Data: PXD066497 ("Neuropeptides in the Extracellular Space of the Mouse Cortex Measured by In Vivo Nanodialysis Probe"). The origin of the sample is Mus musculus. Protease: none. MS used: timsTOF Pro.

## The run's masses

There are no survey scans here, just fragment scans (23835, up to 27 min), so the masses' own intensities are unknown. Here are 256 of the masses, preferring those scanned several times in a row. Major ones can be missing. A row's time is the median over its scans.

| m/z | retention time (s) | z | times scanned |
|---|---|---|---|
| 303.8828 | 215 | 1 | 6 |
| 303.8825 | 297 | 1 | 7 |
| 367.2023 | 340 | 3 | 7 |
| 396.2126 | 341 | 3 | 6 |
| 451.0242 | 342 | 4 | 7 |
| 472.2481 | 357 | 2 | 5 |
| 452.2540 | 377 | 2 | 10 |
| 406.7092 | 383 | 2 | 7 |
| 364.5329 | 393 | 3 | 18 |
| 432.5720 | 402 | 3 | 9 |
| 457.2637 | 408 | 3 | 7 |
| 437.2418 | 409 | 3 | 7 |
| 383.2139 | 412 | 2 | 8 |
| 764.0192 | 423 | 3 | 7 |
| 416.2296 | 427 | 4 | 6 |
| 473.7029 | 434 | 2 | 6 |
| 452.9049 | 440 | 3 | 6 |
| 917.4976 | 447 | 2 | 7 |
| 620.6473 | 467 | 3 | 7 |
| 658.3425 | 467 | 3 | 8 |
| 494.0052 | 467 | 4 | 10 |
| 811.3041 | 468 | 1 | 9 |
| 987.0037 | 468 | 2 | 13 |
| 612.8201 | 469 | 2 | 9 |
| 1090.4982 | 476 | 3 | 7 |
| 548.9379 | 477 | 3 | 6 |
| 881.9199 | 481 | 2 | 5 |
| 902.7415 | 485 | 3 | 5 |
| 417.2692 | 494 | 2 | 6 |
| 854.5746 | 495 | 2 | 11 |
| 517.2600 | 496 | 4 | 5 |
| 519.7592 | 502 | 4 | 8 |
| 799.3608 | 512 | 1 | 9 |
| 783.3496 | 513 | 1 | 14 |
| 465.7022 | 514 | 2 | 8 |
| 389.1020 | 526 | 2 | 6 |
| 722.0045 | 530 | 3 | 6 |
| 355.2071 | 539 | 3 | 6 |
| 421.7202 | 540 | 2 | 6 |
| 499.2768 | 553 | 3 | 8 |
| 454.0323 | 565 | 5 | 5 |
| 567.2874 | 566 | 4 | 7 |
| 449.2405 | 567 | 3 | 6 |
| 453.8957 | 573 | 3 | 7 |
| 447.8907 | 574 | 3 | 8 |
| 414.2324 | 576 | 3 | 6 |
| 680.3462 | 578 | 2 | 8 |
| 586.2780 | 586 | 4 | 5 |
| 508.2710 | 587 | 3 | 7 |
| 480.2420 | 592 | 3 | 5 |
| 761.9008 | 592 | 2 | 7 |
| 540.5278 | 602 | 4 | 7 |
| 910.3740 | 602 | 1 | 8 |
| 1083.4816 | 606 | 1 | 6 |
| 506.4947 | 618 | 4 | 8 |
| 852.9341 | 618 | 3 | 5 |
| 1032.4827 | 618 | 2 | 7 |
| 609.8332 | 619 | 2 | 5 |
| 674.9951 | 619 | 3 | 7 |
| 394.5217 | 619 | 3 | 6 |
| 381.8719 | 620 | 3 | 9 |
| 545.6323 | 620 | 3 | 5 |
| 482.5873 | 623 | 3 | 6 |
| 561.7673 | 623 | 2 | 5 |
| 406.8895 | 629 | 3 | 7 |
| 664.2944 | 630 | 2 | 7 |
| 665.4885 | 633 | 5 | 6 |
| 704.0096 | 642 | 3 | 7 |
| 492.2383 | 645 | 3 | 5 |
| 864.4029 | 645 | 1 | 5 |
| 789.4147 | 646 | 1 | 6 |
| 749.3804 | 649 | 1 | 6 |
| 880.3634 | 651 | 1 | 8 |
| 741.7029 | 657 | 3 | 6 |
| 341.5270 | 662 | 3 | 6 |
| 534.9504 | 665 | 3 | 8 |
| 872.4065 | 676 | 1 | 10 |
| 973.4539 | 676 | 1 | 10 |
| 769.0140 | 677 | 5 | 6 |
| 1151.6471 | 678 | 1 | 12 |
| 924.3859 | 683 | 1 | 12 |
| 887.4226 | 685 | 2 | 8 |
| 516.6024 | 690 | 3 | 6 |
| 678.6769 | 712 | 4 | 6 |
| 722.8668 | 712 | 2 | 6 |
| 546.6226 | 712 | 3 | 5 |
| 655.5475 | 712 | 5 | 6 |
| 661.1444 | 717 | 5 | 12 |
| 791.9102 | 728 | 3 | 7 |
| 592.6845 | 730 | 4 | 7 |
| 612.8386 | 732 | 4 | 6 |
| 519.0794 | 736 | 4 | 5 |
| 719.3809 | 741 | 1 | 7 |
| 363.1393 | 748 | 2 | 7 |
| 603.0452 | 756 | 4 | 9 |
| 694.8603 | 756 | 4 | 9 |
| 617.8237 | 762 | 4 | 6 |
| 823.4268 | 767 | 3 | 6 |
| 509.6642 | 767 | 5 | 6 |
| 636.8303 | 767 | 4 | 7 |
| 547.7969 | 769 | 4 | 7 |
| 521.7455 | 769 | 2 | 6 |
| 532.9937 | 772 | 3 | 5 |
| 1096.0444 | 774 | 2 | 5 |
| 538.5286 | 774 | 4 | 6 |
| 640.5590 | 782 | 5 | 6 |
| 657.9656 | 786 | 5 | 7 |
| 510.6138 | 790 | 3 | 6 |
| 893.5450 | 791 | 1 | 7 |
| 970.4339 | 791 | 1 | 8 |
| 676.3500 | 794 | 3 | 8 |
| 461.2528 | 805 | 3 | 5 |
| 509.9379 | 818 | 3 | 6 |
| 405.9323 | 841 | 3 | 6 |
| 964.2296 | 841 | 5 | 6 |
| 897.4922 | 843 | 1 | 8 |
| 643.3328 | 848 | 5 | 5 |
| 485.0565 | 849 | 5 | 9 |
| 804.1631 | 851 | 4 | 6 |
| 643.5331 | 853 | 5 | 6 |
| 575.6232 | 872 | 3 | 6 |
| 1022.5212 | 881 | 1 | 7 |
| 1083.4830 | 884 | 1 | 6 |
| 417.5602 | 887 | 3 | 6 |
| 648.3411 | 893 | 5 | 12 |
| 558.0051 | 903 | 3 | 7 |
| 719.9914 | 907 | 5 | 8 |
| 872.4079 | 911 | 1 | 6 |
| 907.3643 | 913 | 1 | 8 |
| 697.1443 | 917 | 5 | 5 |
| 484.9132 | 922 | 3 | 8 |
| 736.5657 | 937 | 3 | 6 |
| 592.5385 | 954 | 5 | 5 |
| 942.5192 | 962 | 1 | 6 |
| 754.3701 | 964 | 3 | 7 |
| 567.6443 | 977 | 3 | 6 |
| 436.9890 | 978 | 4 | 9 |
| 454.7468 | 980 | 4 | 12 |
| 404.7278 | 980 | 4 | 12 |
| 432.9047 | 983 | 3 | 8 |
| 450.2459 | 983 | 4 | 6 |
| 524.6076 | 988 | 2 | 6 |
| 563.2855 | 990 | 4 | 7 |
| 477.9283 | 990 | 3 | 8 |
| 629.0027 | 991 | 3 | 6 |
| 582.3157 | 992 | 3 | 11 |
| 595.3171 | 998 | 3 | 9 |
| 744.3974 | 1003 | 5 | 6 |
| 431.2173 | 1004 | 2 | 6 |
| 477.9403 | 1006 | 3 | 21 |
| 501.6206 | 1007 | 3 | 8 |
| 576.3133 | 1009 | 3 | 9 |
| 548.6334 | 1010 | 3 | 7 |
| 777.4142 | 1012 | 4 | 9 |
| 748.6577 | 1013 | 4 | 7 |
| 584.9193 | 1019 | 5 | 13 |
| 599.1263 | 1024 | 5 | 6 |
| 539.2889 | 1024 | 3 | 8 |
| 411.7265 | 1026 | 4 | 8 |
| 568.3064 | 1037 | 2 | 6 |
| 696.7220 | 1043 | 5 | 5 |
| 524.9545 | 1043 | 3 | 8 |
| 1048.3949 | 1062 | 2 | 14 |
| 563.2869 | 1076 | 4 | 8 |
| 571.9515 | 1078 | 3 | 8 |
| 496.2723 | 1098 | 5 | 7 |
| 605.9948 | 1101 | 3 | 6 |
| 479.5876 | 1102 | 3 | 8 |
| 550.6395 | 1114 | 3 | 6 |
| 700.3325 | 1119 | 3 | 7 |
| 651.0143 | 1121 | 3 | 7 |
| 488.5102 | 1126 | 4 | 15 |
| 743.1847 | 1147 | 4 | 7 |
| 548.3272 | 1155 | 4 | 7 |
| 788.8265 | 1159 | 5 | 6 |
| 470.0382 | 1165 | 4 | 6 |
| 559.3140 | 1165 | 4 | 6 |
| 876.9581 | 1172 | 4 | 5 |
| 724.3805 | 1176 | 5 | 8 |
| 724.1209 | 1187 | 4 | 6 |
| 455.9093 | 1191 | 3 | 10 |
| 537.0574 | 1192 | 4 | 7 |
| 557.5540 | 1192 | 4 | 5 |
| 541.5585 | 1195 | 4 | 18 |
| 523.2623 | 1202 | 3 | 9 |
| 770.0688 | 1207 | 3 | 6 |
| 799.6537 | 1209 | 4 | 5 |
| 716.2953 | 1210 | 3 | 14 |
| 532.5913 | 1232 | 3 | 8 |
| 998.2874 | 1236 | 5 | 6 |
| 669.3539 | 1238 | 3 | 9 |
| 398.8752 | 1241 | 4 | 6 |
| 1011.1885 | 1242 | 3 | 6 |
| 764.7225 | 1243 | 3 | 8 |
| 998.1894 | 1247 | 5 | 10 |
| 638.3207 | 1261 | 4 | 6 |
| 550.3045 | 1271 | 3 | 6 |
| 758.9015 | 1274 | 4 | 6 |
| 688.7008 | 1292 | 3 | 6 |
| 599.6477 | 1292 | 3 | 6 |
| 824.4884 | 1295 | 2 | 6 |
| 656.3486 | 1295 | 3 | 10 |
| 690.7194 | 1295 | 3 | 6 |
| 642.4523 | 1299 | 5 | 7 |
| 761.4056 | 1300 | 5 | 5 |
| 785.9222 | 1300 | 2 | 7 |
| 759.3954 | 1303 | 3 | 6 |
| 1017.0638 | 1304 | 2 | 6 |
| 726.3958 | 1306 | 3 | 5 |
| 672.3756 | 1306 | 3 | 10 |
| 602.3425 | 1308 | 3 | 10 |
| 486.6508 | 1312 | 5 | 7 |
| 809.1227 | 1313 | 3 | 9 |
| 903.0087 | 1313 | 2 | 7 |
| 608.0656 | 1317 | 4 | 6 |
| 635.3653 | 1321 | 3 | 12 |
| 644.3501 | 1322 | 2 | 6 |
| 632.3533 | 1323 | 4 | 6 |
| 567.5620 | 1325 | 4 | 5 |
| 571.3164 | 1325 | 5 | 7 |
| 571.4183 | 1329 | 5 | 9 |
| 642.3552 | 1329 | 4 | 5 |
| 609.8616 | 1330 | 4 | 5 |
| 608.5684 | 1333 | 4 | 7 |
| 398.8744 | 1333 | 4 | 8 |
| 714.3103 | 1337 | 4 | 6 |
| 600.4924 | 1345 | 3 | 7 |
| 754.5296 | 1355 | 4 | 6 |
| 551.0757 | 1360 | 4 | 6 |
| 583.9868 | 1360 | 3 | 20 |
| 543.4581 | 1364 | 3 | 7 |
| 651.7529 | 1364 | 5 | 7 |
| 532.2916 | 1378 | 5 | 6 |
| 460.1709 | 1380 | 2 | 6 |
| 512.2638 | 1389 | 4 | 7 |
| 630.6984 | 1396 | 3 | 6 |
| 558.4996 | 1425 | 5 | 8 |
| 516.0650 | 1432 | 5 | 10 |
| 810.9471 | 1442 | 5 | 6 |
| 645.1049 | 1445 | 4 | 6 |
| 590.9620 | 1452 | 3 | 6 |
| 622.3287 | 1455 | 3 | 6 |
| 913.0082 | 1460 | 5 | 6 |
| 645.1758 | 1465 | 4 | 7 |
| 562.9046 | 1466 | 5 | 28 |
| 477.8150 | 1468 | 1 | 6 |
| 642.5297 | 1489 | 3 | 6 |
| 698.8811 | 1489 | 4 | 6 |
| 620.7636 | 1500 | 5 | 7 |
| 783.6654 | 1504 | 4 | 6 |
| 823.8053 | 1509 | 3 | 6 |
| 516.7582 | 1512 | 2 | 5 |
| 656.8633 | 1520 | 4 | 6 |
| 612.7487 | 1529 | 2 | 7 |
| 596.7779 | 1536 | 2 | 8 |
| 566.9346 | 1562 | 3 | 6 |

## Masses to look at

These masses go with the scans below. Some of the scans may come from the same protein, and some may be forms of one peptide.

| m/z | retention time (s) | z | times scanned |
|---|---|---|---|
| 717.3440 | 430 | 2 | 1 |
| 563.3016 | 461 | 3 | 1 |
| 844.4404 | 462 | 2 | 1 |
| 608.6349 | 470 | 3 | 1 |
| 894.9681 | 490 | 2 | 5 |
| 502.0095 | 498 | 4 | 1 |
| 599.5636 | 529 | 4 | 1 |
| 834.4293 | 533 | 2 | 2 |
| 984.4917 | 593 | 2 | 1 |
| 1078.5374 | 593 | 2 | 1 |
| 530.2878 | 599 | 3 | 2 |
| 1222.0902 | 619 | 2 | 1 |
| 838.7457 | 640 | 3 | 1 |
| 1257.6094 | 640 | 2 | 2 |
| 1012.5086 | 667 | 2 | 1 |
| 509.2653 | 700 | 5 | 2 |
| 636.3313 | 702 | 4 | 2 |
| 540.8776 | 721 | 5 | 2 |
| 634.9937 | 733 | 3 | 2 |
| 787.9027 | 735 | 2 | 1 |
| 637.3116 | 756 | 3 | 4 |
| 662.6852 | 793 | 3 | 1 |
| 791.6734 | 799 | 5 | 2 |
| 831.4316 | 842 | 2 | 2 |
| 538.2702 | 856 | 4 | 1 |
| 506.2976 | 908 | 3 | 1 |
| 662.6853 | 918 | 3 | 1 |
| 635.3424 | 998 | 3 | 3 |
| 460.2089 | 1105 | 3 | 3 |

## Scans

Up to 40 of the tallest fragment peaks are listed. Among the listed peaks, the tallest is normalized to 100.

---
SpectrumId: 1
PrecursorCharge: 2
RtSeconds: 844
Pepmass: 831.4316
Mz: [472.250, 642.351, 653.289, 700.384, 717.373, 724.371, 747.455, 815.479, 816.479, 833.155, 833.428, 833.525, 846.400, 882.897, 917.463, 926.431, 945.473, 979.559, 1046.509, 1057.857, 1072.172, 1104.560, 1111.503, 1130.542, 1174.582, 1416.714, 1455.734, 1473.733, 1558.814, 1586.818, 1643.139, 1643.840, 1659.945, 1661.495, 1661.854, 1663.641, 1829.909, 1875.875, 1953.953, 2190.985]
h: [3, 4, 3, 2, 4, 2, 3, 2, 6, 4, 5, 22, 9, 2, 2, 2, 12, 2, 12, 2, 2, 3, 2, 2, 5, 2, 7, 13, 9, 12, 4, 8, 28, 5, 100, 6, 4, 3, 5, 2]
Putative IDs:
* [Acetyl]-SSCSRVALVTGANKGIG: 90%
Annotated peaks:
846.400	b8
945.473	b9
1174.582	b12
1416.714	b14
1455.734	b15-H2O
1473.733	b15
1558.814	a16
1586.818	b16
1661.854	precursor

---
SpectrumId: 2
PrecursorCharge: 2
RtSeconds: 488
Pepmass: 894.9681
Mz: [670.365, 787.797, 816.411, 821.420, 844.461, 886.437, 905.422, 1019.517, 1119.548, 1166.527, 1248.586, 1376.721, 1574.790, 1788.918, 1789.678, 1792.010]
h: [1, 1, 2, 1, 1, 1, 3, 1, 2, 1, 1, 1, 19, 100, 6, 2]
Putative IDs:
* TLPTKETIEQEKRSE: 90%
Annotated peaks:
670.365	b6
821.420	b14++
844.461	y14++
886.437	precursor-NH3++
905.422	y7
1119.548	y9
1248.586	y10
1376.721	y11
1574.790	y13
1788.918	precursor

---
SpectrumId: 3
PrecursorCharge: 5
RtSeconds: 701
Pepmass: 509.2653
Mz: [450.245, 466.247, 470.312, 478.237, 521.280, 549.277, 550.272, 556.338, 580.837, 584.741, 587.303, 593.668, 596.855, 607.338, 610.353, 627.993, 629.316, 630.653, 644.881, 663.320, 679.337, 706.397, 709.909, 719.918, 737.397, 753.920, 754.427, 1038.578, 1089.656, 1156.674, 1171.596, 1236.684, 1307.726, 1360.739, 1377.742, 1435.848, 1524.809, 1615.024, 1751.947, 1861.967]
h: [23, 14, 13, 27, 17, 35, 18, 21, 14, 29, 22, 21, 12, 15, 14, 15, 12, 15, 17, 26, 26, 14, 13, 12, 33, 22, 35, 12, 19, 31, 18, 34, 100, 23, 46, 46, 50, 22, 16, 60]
Putative IDs:
* FRSSANEDEAKAETIRSLRKSF: 90%
Annotated peaks:
450.245	a4
478.237	b4
521.280	a5
549.277	b5
610.353	y10-NH3++
663.320	b6
709.909	y12-NH3++
1089.656	y9-H2O
1236.684	y10
1307.726	y11
1435.848	y12
1861.967	y16-H2O

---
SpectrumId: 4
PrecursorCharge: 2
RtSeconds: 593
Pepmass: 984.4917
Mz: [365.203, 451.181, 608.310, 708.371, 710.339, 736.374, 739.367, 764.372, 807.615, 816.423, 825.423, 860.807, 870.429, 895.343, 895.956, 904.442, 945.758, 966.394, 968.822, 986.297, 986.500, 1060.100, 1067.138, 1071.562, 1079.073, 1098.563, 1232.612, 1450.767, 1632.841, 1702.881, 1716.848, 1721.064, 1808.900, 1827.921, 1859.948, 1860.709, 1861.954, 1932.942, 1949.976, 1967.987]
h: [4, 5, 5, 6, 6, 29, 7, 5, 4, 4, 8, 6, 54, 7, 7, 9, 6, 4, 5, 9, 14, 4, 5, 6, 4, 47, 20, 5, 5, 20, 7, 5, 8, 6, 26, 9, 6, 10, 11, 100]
Putative IDs:
* RPEPQQPPPAPGPGAATASAA: 90%
Annotated peaks:
608.310	b5
708.371	a6
736.374	b6
739.367	b15++
816.423	b17-H2O++
825.423	b17++
870.429	y11
895.956	b19-NH3++
904.442	b19++
1098.563	b10
1232.612	y15
1632.841	b17-NH3
1702.881	b18-H2O
1861.954	b20-NH3
1967.987	precursor

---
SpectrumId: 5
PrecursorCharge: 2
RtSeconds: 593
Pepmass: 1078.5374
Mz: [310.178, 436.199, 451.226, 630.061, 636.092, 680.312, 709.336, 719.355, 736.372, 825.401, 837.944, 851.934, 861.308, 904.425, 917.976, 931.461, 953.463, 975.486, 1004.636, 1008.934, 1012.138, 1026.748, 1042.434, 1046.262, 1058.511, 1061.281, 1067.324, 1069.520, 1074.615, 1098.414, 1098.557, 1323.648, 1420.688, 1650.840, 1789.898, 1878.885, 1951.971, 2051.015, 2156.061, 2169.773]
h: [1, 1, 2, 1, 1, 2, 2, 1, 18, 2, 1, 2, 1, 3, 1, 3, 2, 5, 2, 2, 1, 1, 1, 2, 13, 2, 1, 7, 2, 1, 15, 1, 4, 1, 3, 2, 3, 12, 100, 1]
Compared with scan 4, the neutral mass is about 188.09 Da heavier. Shared peaks include scan 4's b6 and b10. Shifted by that mass: scan 4's y11 to 1058.511 (y13 here), y15 to 1420.688 (y17 here).
Putative IDs:
* RPEPQQPPPAPGPGAATASAATS: 90%
Annotated peaks:
436.199	y5
451.226	internal-PQQP
719.355	b6-NH3
736.372	b6
825.401	b17++
851.934	b18-H2O++
904.425	y11
931.461	b20-NH3++
975.486	b21++
1058.511	y13
1069.520	precursor-H2O++
1098.557	b10
1323.648	y16
1420.688	y17
1789.898	b19-H2O
2051.015	b22
2156.061	precursor

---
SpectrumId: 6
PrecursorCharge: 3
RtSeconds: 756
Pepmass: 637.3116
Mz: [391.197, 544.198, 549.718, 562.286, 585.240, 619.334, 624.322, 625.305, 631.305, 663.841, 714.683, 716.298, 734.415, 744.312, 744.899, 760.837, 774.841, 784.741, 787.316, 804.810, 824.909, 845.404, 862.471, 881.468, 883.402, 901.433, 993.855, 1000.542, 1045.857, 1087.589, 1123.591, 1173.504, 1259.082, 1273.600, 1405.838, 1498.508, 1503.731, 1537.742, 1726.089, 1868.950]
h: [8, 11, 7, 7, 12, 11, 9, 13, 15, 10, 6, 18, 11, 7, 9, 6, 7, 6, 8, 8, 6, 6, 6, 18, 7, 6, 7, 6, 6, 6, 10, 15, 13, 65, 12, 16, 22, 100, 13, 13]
Putative IDs:
* VSWNWNSKDVGPHRDL: 60%
* none of these: 40%
Annotated peaks:
562.286	y10++
619.334	y5-H2O
631.305	precursor-H2O+++
1123.591	y10
1273.600	b11
1537.742	y13

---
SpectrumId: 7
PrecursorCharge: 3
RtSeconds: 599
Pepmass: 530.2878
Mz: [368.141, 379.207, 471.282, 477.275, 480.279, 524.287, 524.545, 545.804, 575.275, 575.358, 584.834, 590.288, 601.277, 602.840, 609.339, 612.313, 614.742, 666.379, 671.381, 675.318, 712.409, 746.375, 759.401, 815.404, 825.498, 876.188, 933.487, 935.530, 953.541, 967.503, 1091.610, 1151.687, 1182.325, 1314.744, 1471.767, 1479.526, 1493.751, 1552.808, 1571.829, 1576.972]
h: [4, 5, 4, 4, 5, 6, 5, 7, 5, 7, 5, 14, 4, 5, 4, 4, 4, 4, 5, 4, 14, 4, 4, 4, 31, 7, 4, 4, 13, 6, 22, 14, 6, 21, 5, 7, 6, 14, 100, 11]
Putative IDs:
* QEQLHQLHSRLIS: 99%
Annotated peaks:
379.207	internal-QLH
477.275	y8++
524.287	precursor-H2O+++
545.804	y9++
575.358	y5
666.379	y11++
712.409	y6
825.498	y7
935.530	y8-H2O
953.541	y8
1314.744	y11-NH3

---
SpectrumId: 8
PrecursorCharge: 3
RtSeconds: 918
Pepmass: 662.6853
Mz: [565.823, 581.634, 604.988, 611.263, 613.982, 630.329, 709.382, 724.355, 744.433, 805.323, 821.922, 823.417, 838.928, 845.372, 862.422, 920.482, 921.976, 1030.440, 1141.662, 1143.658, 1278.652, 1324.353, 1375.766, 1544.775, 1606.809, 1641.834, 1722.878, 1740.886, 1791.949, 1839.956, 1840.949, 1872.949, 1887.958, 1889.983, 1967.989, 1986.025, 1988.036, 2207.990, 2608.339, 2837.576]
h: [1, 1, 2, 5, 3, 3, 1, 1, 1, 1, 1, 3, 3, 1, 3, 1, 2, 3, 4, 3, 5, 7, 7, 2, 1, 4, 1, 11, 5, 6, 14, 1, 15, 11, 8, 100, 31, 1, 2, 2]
Putative IDs:
* PPDATEPHGQLVRDKVVQ: 90%
Annotated peaks:
611.263	b6
630.329	y17+++
744.433	y6
845.372	b8
920.482	b17++
1030.440	b10
1141.662	y10
1375.766	y12
1641.834	b15
1722.878	b16-H2O
1740.886	b16
1839.956	b17
1986.025	precursor

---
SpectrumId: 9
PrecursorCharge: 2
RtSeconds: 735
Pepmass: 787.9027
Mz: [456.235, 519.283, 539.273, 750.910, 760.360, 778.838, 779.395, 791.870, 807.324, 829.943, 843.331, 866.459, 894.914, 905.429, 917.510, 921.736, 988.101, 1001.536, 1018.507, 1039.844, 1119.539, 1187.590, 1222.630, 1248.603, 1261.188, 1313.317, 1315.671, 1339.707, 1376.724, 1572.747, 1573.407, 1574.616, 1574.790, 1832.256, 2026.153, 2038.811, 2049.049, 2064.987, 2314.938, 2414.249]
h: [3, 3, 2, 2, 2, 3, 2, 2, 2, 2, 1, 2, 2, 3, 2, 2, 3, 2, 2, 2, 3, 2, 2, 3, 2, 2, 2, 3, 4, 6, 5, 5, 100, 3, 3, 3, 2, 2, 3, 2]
Compared with scan 2, the neutral mass is about 214.13 Da lighter. Shared peaks include that scan's y7, y10 and y11.
Putative IDs:
* PTKETIEQEKRSE: 90%
Annotated peaks:
519.283	y4
539.273	b5-H2O
779.395	precursor-NH3++
905.429	y7
1018.507	y8
1248.603	y10
1376.724	y11
1574.790	precursor

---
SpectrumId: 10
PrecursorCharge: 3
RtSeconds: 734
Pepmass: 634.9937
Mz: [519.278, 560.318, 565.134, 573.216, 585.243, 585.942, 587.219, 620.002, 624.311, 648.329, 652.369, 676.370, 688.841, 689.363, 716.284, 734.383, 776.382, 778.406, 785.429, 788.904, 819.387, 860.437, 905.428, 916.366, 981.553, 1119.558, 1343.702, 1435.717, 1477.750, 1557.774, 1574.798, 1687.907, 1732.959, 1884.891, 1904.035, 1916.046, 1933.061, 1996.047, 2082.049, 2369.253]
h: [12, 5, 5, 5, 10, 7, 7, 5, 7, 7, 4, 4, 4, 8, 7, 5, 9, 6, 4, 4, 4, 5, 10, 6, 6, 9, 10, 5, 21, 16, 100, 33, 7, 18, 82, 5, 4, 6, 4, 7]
Compared with scan 2, the neutral mass is about 114.04 Da heavier. The peaks in common include scan 2's y7, y9 and y13.
Putative IDs:
* NTLPTKETIEQEKRSE: 99%
Annotated peaks:
648.329	y5
688.841	y11++
776.382	y6
905.428	y7
1119.558	y9
1477.750	y12
1557.774	y13-NH3
1574.798	y13
1687.907	y14

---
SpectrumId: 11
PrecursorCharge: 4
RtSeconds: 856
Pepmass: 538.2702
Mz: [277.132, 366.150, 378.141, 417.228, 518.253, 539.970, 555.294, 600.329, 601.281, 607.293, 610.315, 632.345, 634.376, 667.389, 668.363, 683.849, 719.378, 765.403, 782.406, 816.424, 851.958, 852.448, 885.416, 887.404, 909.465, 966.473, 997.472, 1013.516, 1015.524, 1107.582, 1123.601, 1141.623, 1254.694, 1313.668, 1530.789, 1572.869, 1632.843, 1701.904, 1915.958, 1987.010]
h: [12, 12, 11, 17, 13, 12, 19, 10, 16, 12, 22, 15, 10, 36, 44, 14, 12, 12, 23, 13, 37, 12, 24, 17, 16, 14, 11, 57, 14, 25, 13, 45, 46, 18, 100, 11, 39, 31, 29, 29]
Putative IDs:
* FANDATFEIKKCDLHRLE: 99%
Annotated peaks:
667.389	y5
683.849	y11-NH3++
765.403	y6-NH3
782.406	y6
816.424	y13++
851.958	y14++
885.416	y7
909.465	y15++
966.473	y16++
1013.516	y8
1123.601	y9-H2O
1141.623	y9
1254.694	y10
1530.789	y12

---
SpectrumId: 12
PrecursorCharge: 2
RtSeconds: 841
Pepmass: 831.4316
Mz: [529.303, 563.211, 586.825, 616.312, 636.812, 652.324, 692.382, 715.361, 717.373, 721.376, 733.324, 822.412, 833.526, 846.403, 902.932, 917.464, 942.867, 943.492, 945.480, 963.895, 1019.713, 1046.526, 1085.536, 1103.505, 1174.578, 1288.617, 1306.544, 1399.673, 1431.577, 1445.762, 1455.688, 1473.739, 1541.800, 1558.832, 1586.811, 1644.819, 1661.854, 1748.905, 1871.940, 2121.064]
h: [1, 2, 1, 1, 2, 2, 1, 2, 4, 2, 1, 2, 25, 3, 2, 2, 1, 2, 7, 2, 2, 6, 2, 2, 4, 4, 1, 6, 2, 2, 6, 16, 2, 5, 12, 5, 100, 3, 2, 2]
Same precursor as scan 1 and at about the same time. The peaks in common include scan 1's b8, b9, b12, b15 and b16.
Putative IDs:
* [Acetyl]-SSCSRVALVTGANKGIG: 99%
Annotated peaks:
563.211	b5
717.373	y8
733.324	b7
822.412	precursor-H2O++
846.403	b8
945.480	b9
1046.526	b10
1085.536	b11-H2O
1174.578	b12
1288.617	b13
1399.673	b14-NH3
1445.762	y15
1473.739	b15
1558.832	a16
1586.811	b16
1661.854	precursor

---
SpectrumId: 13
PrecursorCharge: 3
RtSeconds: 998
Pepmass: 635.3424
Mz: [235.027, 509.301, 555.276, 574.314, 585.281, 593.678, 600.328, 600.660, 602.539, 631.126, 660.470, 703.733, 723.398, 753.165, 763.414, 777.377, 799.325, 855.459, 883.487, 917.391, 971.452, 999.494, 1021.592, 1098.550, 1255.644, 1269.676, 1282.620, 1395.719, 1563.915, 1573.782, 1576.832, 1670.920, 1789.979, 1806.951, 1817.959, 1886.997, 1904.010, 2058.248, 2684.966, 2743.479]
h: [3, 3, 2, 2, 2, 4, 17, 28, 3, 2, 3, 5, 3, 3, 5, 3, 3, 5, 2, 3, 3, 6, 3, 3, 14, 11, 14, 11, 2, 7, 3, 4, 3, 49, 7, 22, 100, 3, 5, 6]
Putative IDs:
* PPFEVRGANQWIKFKS: 85%
* none of these: 15%
Annotated peaks:
509.301	y4
855.459	y14++
1282.620	b11
1395.719	b12
1806.951	y15
1904.010	precursor

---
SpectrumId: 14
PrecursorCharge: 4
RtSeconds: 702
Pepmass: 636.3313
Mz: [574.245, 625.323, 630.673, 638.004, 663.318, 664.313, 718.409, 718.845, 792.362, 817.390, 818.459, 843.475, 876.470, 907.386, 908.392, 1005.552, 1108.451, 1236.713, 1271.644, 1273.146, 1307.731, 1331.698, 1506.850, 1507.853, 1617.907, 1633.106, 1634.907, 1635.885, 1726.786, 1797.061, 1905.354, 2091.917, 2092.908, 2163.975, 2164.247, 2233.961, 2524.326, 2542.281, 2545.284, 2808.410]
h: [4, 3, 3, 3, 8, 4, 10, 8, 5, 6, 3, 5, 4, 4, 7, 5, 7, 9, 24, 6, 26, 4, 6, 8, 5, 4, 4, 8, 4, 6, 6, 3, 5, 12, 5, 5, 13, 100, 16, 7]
Putative IDs:
* FRSSANEDEAKAETIRSLRKSF: 90%
Annotated peaks:
663.318	b6
718.409	y12++
792.362	b7
818.459	y14++
907.386	b8
1236.713	y10
1271.644	precursor++
1307.731	y11
1506.850	y13
1507.853	y13 isotope
1617.907	y14-H2O
1635.885	y14
2542.281	precursor

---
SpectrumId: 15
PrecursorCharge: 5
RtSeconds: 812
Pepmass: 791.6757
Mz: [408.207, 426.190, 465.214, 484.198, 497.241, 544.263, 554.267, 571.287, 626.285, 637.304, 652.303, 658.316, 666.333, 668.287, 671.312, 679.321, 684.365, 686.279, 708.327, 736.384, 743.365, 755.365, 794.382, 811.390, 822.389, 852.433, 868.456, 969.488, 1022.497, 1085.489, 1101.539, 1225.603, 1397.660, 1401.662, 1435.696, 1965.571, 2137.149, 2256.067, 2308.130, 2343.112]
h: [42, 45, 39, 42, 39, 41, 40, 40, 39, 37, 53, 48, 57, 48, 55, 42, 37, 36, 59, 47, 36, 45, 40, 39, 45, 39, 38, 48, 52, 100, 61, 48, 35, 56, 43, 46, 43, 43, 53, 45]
Putative IDs: no confident match

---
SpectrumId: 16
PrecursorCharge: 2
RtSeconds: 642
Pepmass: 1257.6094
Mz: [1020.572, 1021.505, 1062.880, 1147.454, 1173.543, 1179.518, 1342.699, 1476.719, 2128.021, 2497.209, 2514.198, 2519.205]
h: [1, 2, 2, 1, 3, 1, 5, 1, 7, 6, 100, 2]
Putative IDs:
* SSTLPQTGGSQQPPQPQQAYSQKA: 60%
* QAAAGDIRNEM[Oxidation]LADSNNAVGLPATV: 10%
* none of these: 30%
Different peptides fit this precursor.
Annotated peaks, taking the likeliest candidate:
1342.699	y12
1476.719	b15-H2O

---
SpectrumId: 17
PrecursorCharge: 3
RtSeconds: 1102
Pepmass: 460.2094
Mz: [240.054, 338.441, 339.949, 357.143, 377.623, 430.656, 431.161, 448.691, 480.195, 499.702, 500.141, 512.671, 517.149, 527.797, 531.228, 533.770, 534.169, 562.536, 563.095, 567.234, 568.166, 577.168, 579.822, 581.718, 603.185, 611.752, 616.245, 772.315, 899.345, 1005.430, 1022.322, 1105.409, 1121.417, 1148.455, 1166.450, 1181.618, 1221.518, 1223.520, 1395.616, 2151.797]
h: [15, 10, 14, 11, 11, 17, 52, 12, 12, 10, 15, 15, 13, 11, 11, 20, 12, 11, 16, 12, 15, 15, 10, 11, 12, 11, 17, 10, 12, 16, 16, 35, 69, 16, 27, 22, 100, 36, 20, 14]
Putative IDs: no confident match

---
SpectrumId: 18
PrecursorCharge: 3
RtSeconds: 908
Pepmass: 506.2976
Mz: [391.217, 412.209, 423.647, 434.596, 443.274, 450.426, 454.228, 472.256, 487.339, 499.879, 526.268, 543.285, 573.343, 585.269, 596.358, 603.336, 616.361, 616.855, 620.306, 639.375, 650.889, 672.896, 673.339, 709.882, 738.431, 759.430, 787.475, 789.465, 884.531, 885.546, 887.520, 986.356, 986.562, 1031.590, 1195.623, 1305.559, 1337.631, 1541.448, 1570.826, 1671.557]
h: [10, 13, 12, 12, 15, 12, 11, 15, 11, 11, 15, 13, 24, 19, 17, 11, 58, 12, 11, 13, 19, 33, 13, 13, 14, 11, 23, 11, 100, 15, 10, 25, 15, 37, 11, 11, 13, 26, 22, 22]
Putative IDs:
* ATLSLFPYHKIVK: 90%
Annotated peaks:
616.361	y10++
672.896	y11++
787.475	y6
884.531	y7
1031.590	y8

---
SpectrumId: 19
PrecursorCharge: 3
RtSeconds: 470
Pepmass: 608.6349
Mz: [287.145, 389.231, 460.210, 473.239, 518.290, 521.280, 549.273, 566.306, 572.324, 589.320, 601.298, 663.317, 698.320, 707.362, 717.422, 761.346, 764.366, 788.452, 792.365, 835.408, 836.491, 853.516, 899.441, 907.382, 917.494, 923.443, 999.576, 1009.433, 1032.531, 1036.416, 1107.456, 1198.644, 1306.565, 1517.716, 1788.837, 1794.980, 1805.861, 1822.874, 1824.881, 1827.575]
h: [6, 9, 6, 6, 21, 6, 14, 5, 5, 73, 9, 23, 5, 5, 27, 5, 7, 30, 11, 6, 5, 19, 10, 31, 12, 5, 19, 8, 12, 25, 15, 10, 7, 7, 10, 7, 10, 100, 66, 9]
Relative to scan 3, this peptide measures about 718.41 Da lighter. The peaks in common include that scan's b5 and b6. Moved by the same mass: that scan's y10 to 518.290 (y4 here), y11 to 589.320 (y5 here).
Putative IDs:
* FRSSANEDEAKAETIR: 99%
Annotated peaks:
287.145	b2-NH3
518.290	y4
521.280	a5
549.273	b5
589.320	y5
663.317	b6
717.422	y6
764.366	a7
788.452	y7
792.365	b7
907.382	b8
917.494	y8
1032.531	y9
1036.416	b9
1107.456	b10
1306.565	b12

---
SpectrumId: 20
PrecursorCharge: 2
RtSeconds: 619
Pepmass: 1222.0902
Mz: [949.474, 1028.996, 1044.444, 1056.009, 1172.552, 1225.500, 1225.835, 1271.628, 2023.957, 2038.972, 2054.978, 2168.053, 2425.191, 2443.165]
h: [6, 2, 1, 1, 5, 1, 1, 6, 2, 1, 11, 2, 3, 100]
Putative IDs:
* SSTLPQTGGSQQPPQPQQAYSQK: 60%
* none of these: 40%
Annotated peaks:
949.474	y8
1172.552	b12
1271.628	y11
2054.978	y19
2168.053	y20
2443.165	precursor

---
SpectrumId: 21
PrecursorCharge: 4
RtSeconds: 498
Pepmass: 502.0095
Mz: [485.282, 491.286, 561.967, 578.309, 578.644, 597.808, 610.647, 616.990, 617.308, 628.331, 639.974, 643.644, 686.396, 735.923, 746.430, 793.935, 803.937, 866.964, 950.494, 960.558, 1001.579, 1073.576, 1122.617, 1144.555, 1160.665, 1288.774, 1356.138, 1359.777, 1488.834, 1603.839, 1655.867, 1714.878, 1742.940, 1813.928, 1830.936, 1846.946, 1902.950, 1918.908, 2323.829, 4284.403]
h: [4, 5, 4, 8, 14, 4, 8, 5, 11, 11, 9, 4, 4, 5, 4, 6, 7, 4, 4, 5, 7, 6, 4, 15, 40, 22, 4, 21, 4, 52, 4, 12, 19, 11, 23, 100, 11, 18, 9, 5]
Putative IDs:
* SANEDEAKAETIRSLRKS: 90%
Annotated peaks:
578.309	y15+++
578.644	y15+++ isotope
735.923	y13-H2O++
793.935	y14-NH3++
866.964	y15++
950.494	b17++
1160.665	y10
1288.774	y11
1488.834	y13
1714.878	y15-H2O
1846.946	y16

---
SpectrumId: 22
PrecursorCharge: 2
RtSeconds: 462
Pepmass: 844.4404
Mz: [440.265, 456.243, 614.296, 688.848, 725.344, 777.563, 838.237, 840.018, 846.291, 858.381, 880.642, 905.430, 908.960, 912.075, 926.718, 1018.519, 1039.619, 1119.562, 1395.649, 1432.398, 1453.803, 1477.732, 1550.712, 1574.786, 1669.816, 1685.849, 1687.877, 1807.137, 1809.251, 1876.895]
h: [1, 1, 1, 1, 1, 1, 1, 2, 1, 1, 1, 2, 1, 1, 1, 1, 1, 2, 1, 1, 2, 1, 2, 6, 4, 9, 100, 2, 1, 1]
Against scan 2, this peptide measures about 101.06 Da lighter. The peaks in common include scan 2's y7, y9 and y13.
Putative IDs:
* LPTKETIEQEKRSE: 90%
Annotated peaks:
688.848	y11++
905.430	y7
1018.519	y8
1119.562	y9
1453.803	b12
1477.732	y12
1574.786	y13
1687.877	precursor

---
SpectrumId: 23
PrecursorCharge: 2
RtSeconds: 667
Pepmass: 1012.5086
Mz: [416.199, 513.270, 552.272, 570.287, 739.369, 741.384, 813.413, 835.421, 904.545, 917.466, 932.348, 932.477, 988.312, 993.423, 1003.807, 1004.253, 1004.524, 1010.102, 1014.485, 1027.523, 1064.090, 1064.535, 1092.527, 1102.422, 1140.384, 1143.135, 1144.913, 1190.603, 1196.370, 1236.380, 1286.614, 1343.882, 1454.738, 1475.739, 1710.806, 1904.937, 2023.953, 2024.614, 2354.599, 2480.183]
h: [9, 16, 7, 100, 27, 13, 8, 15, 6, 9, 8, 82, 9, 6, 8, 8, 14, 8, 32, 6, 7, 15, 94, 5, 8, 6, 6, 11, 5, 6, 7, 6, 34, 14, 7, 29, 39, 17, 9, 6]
Putative IDs:
* DLQRPEPQQPPPAPGPGAAT: 90%
Annotated peaks:
513.270	b4
552.272	y7-H2O
570.287	y7
739.369	b6
835.421	y10
917.466	b18++
932.477	y11
1064.535	a9
1092.527	b9
1286.614	b11
1454.738	b13
1904.937	b19

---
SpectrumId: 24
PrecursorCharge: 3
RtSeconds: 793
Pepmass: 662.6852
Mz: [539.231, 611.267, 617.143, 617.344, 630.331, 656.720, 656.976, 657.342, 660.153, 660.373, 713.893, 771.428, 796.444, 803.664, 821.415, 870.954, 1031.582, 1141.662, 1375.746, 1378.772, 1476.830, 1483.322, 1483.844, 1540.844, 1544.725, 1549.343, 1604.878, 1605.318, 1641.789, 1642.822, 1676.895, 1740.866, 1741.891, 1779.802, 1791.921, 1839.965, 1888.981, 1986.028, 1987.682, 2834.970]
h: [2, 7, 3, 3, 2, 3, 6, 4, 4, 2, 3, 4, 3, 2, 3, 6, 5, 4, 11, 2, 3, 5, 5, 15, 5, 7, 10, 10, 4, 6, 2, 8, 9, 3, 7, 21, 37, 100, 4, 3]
Same precursor as scan 8, but 2 min earlier. Recurring here: that scan's b6, b17, y10 and y17+++.
Putative IDs:
* PPDATEPHGQLVRDKVVQ: 90%
Annotated peaks:
611.267	b6
630.331	y17+++
821.415	b15++
870.954	b16++
1141.662	y10
1676.895	y15
1791.921	y16
1839.965	b17
1888.981	y17
1986.028	precursor

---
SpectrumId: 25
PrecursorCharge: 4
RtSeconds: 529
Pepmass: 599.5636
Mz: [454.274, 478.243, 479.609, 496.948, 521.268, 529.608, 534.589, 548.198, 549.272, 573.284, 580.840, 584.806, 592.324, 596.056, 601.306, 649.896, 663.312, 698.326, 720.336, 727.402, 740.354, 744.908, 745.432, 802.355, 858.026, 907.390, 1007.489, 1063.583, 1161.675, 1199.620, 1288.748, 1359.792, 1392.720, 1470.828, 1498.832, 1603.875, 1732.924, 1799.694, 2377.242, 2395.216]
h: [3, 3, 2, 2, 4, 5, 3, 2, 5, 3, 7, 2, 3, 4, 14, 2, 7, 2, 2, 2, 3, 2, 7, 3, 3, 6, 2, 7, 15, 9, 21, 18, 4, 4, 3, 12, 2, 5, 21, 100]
Compared with scan 3, the neutral mass is about 147.06 Da lighter. Recurring here: that scan's b4, b5 and b6.
Putative IDs:
* FRSSANEDEAKAETIRSLRKS: 90%
Annotated peaks:
478.243	b4
496.948	y13+++
549.272	b5
580.840	y10++
663.312	b6
907.390	b8
1288.748	y11
1359.792	y12
1470.828	y13-H2O
1603.875	y14
1732.924	y15
2395.216	precursor

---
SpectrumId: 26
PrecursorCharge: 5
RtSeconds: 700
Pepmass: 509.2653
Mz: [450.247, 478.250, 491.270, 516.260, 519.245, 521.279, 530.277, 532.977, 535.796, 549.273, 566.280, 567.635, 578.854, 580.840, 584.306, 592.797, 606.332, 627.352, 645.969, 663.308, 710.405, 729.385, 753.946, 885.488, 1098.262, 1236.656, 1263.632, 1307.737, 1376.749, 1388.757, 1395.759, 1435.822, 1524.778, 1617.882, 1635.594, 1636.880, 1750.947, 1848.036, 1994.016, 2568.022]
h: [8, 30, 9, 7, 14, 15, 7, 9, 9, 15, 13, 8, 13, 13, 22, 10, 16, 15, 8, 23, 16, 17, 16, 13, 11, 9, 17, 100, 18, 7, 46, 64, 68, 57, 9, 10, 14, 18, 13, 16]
Same precursor as scan 3 and at about the same time. Recurring here: that scan's b5, b6, y11 and y12.
Putative IDs:
* FRSSANEDEAKAETIRSLRKSF: 90%
Annotated peaks:
450.247	a4
478.250	b4
521.279	a5
549.273	b5
584.306	y15+++
663.308	b6
753.946	y13++
1307.737	y11
1435.822	y12
1617.882	y14-H2O
1750.947	y15
1994.016	y17

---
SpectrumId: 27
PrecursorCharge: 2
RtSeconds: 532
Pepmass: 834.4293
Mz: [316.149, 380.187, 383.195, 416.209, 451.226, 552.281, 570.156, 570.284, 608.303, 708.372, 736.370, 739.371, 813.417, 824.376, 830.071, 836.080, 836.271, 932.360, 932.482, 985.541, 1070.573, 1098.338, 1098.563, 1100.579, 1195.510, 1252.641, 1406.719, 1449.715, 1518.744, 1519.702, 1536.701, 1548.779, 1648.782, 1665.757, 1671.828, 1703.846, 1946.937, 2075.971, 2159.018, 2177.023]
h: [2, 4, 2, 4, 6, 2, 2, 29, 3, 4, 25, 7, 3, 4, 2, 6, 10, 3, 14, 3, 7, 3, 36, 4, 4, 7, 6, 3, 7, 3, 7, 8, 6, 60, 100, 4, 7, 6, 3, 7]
Compared with scan 4, this peptide measures about 300.12 Da lighter. The peaks in common include that scan's b5, b6, b10 and b15++. Moved by the same mass: scan 4's y15 to 932.482 (y11 here).
Putative IDs:
* RPEPQQPPPAPGPGAAT: 90%
Annotated peaks:
383.195	b3
416.209	y5
451.226	internal-PQQP
552.281	y7-H2O
570.284	y7
608.303	b5
708.372	a6
736.370	b6
739.371	b15++
932.482	y11
1070.573	a10
1098.563	b10
1252.641	b12
1406.719	b14
1548.779	b16

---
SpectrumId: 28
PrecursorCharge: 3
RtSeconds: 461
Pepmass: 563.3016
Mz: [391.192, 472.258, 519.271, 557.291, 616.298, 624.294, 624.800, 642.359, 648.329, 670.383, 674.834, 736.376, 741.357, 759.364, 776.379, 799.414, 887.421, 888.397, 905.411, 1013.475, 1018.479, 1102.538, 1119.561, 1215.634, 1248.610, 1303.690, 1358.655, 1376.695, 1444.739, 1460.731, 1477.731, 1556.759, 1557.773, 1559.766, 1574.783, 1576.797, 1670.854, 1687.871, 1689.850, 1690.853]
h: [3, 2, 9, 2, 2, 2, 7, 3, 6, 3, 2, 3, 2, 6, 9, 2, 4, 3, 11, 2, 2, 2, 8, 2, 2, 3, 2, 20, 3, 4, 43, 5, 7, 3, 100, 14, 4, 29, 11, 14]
The same neutral mass as scan 22, at another charge and at about the same time. Shared peaks include scan 22's y9, y12 and y13.
Putative IDs:
* LPTKETIEQEKRSE: 99%
Annotated peaks:
391.192	y3
557.291	precursor-H2O+++
616.298	y10-NH3++
624.800	y10++
648.329	y5
670.383	b6
759.364	y6-NH3
776.379	y6
887.421	y7-H2O
888.397	y7-NH3
1102.538	y9-NH3
1119.561	y9
1248.610	y10
1376.695	y11
1460.731	y12-NH3
1477.731	y12
1557.773	y13-NH3
1574.783	y13
1687.871	precursor

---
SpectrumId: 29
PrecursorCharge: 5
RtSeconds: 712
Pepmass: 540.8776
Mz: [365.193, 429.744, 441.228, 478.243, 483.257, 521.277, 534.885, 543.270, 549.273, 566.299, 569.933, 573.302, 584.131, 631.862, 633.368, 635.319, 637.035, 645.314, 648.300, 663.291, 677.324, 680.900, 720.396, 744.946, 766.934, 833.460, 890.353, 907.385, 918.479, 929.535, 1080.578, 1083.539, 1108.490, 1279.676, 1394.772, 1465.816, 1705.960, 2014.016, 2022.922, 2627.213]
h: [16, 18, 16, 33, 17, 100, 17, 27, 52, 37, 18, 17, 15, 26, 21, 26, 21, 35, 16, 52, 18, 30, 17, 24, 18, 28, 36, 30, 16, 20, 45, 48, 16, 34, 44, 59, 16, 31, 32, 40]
Compared with scan 14, this peptide measures about 158.06 Da heavier. Recurring here: that scan's b8. Shifted by that mass: scan 14's y10 to 1394.772 (y12 here), y11 to 1465.816 (y13 here).
Putative IDs:
* FRSSANEDEAKAETIRSLRKSFAS: 90%
Annotated peaks:
478.243	b4
521.277	y5-H2O
549.273	b5
633.368	y11++
645.314	b6-H2O
890.353	b8-NH3
907.385	b8
1394.772	y12
1465.816	y13

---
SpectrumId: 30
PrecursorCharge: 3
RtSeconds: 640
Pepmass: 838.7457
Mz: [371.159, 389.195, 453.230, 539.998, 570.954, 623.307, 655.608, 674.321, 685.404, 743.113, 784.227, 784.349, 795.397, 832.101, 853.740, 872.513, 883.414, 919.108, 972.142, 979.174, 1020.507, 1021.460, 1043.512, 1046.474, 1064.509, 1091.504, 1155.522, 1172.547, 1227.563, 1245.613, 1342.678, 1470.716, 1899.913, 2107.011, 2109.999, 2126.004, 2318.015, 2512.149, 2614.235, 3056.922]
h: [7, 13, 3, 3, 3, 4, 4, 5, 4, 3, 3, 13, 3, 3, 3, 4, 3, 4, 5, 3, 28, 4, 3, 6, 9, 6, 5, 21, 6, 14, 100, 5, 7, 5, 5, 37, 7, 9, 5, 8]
Putative IDs:
* SSTLPQTGGSQQPPQPQQAYSQKA: 90%
Annotated peaks:
389.195	y7-H2O++
453.230	y8-H2O++
623.307	y11++
795.397	y7
1020.507	y9
1155.522	b12-NH3
1172.547	b12
1245.613	y11
1342.678	y12
1470.716	y13
2126.004	y20

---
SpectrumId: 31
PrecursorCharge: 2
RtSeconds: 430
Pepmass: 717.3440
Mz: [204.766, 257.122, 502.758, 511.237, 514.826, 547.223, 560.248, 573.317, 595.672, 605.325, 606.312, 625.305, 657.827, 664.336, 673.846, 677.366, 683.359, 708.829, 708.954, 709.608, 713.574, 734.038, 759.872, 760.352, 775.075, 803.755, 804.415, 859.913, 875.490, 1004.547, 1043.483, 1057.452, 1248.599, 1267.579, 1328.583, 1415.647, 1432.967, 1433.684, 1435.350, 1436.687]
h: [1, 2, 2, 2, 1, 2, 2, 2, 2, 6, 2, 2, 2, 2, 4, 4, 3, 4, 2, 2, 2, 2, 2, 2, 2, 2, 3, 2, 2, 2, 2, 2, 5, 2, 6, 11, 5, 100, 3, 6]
Putative IDs:
* ANEDEAKAETIRS: 90%
Annotated peaks:
605.325	y5
708.829	precursor-NH3++
875.490	y8
1004.547	y9
1248.599	y11
1433.684	precursor

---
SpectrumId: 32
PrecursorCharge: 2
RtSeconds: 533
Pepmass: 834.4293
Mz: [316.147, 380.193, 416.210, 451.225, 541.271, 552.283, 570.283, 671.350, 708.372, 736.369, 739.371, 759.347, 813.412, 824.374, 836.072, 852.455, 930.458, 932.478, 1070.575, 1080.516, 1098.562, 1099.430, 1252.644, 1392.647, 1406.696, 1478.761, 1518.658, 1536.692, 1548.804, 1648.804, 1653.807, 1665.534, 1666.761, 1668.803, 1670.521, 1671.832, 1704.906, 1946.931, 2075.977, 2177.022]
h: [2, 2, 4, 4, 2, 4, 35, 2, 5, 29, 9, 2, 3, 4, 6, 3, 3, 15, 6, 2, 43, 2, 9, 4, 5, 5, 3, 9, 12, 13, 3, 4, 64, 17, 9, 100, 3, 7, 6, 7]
The same precursor as scan 27 and at about the same time. Recurring here: scan 27's b10, b12, b14, b15++, b16, y5, y7 and y11.
Putative IDs:
* RPEPQQPPPAPGPGAAT: 90%
Annotated peaks:
380.193	internal-PGPGA
416.210	y5
451.225	internal-PQQP
541.271	b10-NH3++
552.283	y7-H2O
570.283	y7
708.372	a6
736.369	b6
739.371	b15++
930.458	b8
932.478	y11
1098.562	b10
1252.644	b12
1406.696	b14
1548.804	b16

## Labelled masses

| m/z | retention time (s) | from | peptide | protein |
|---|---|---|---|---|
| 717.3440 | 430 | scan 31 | ANEDEAKAETIRS | Syn2 |
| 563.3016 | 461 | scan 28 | LPTKETIEQEKRSE | Tmsb10 |
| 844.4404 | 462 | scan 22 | LPTKETIEQEKRSE | Tmsb10 |
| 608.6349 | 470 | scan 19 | FRSSANEDEAKAETIR | Syn2 |
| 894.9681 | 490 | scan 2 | TLPTKETIEQEKRSE | Tmsb10 |
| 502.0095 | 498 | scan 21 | SANEDEAKAETIRSLRKS | Syn2 |
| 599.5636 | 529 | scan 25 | FRSSANEDEAKAETIRSLRKS | Syn2 |
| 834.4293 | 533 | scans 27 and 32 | RPEPQQPPPAPGPGAAT | Syn2 |
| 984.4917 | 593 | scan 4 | RPEPQQPPPAPGPGAATASAA | Syn2 |
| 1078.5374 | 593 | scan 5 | RPEPQQPPPAPGPGAATASAATS | Syn2 |
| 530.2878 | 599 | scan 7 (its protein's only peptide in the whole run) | QEQLHQLHSRLIS | Dctn1 (rests on one peptide) |
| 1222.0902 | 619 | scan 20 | SSTLPQTGGSQQPPQPQQAYSQK (uncertain) | Stam, if the peptide is right |
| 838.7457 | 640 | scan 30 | SSTLPQTGGSQQPPQPQQAYSQKA | Stam |
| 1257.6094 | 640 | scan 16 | SSTLPQTGGSQQPPQPQQAYSQKA (uncertain) | Stam, if the peptide is right |
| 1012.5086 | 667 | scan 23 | DLQRPEPQQPPPAPGPGAAT | Syn2 |
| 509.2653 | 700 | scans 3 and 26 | FRSSANEDEAKAETIRSLRKSF | Syn2 |
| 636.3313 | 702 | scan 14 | FRSSANEDEAKAETIRSLRKSF | Syn2 |
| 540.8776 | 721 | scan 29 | FRSSANEDEAKAETIRSLRKSFAS | Syn2 |
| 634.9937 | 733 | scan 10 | NTLPTKETIEQEKRSE | Tmsb10 |
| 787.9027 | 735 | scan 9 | PTKETIEQEKRSE | Tmsb10 |
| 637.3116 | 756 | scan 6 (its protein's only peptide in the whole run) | VSWNWNSKDVGPHRDL (uncertain) | Fuca1, if the peptide is right (rests on one peptide) |
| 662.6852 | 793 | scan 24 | PPDATEPHGQLVRDKVVQ | Cbr3 |
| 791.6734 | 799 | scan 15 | unknown | - |
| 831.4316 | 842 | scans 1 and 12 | [Acetyl]-SSCSRVALVTGANKGIG | Cbr3 |
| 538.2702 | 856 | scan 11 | FANDATFEIKKCDLHRLE | Pdha1 |
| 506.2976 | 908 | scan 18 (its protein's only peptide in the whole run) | ATLSLFPYHKIVK | Nrdc (rests on one peptide) |
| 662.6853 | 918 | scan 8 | PPDATEPHGQLVRDKVVQ | Cbr3 |
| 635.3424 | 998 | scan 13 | PPFEVRGANQWIKFKS | Pdha1 |
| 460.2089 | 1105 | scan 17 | unknown | - |

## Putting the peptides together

- Scans 1, 8, 12 and 24: 2 peptides of Carbonyl reductase [NADPH] 3 (Cbr3, Q8K354). These scans cover residues 2-18 and 258-275 of its 277 residues.
- Scans 2, 9, 10, 22 and 28: 4 peptides of Thymosin beta-10 (Tmsb10, Q6ZWY8). These scans cover residues 27-42 of its 44 residues.
- Scans 3, 4, 5, 14, 19, 21, 23, 25, 26, 27, 29, 31 and 32: 10 peptides of Synapsin-2 (Syn2, Q64332). These scans cover residues 25-50 and 559-582 of its 586 residues.
- Scans 11 and 13: 2 peptides of Pyruvate dehydrogenase E1 component subunit alpha, somatic form, mitochondrial (Pdha1, P35486). These scans cover residues 30-47 and 373-388 of its 390 residues.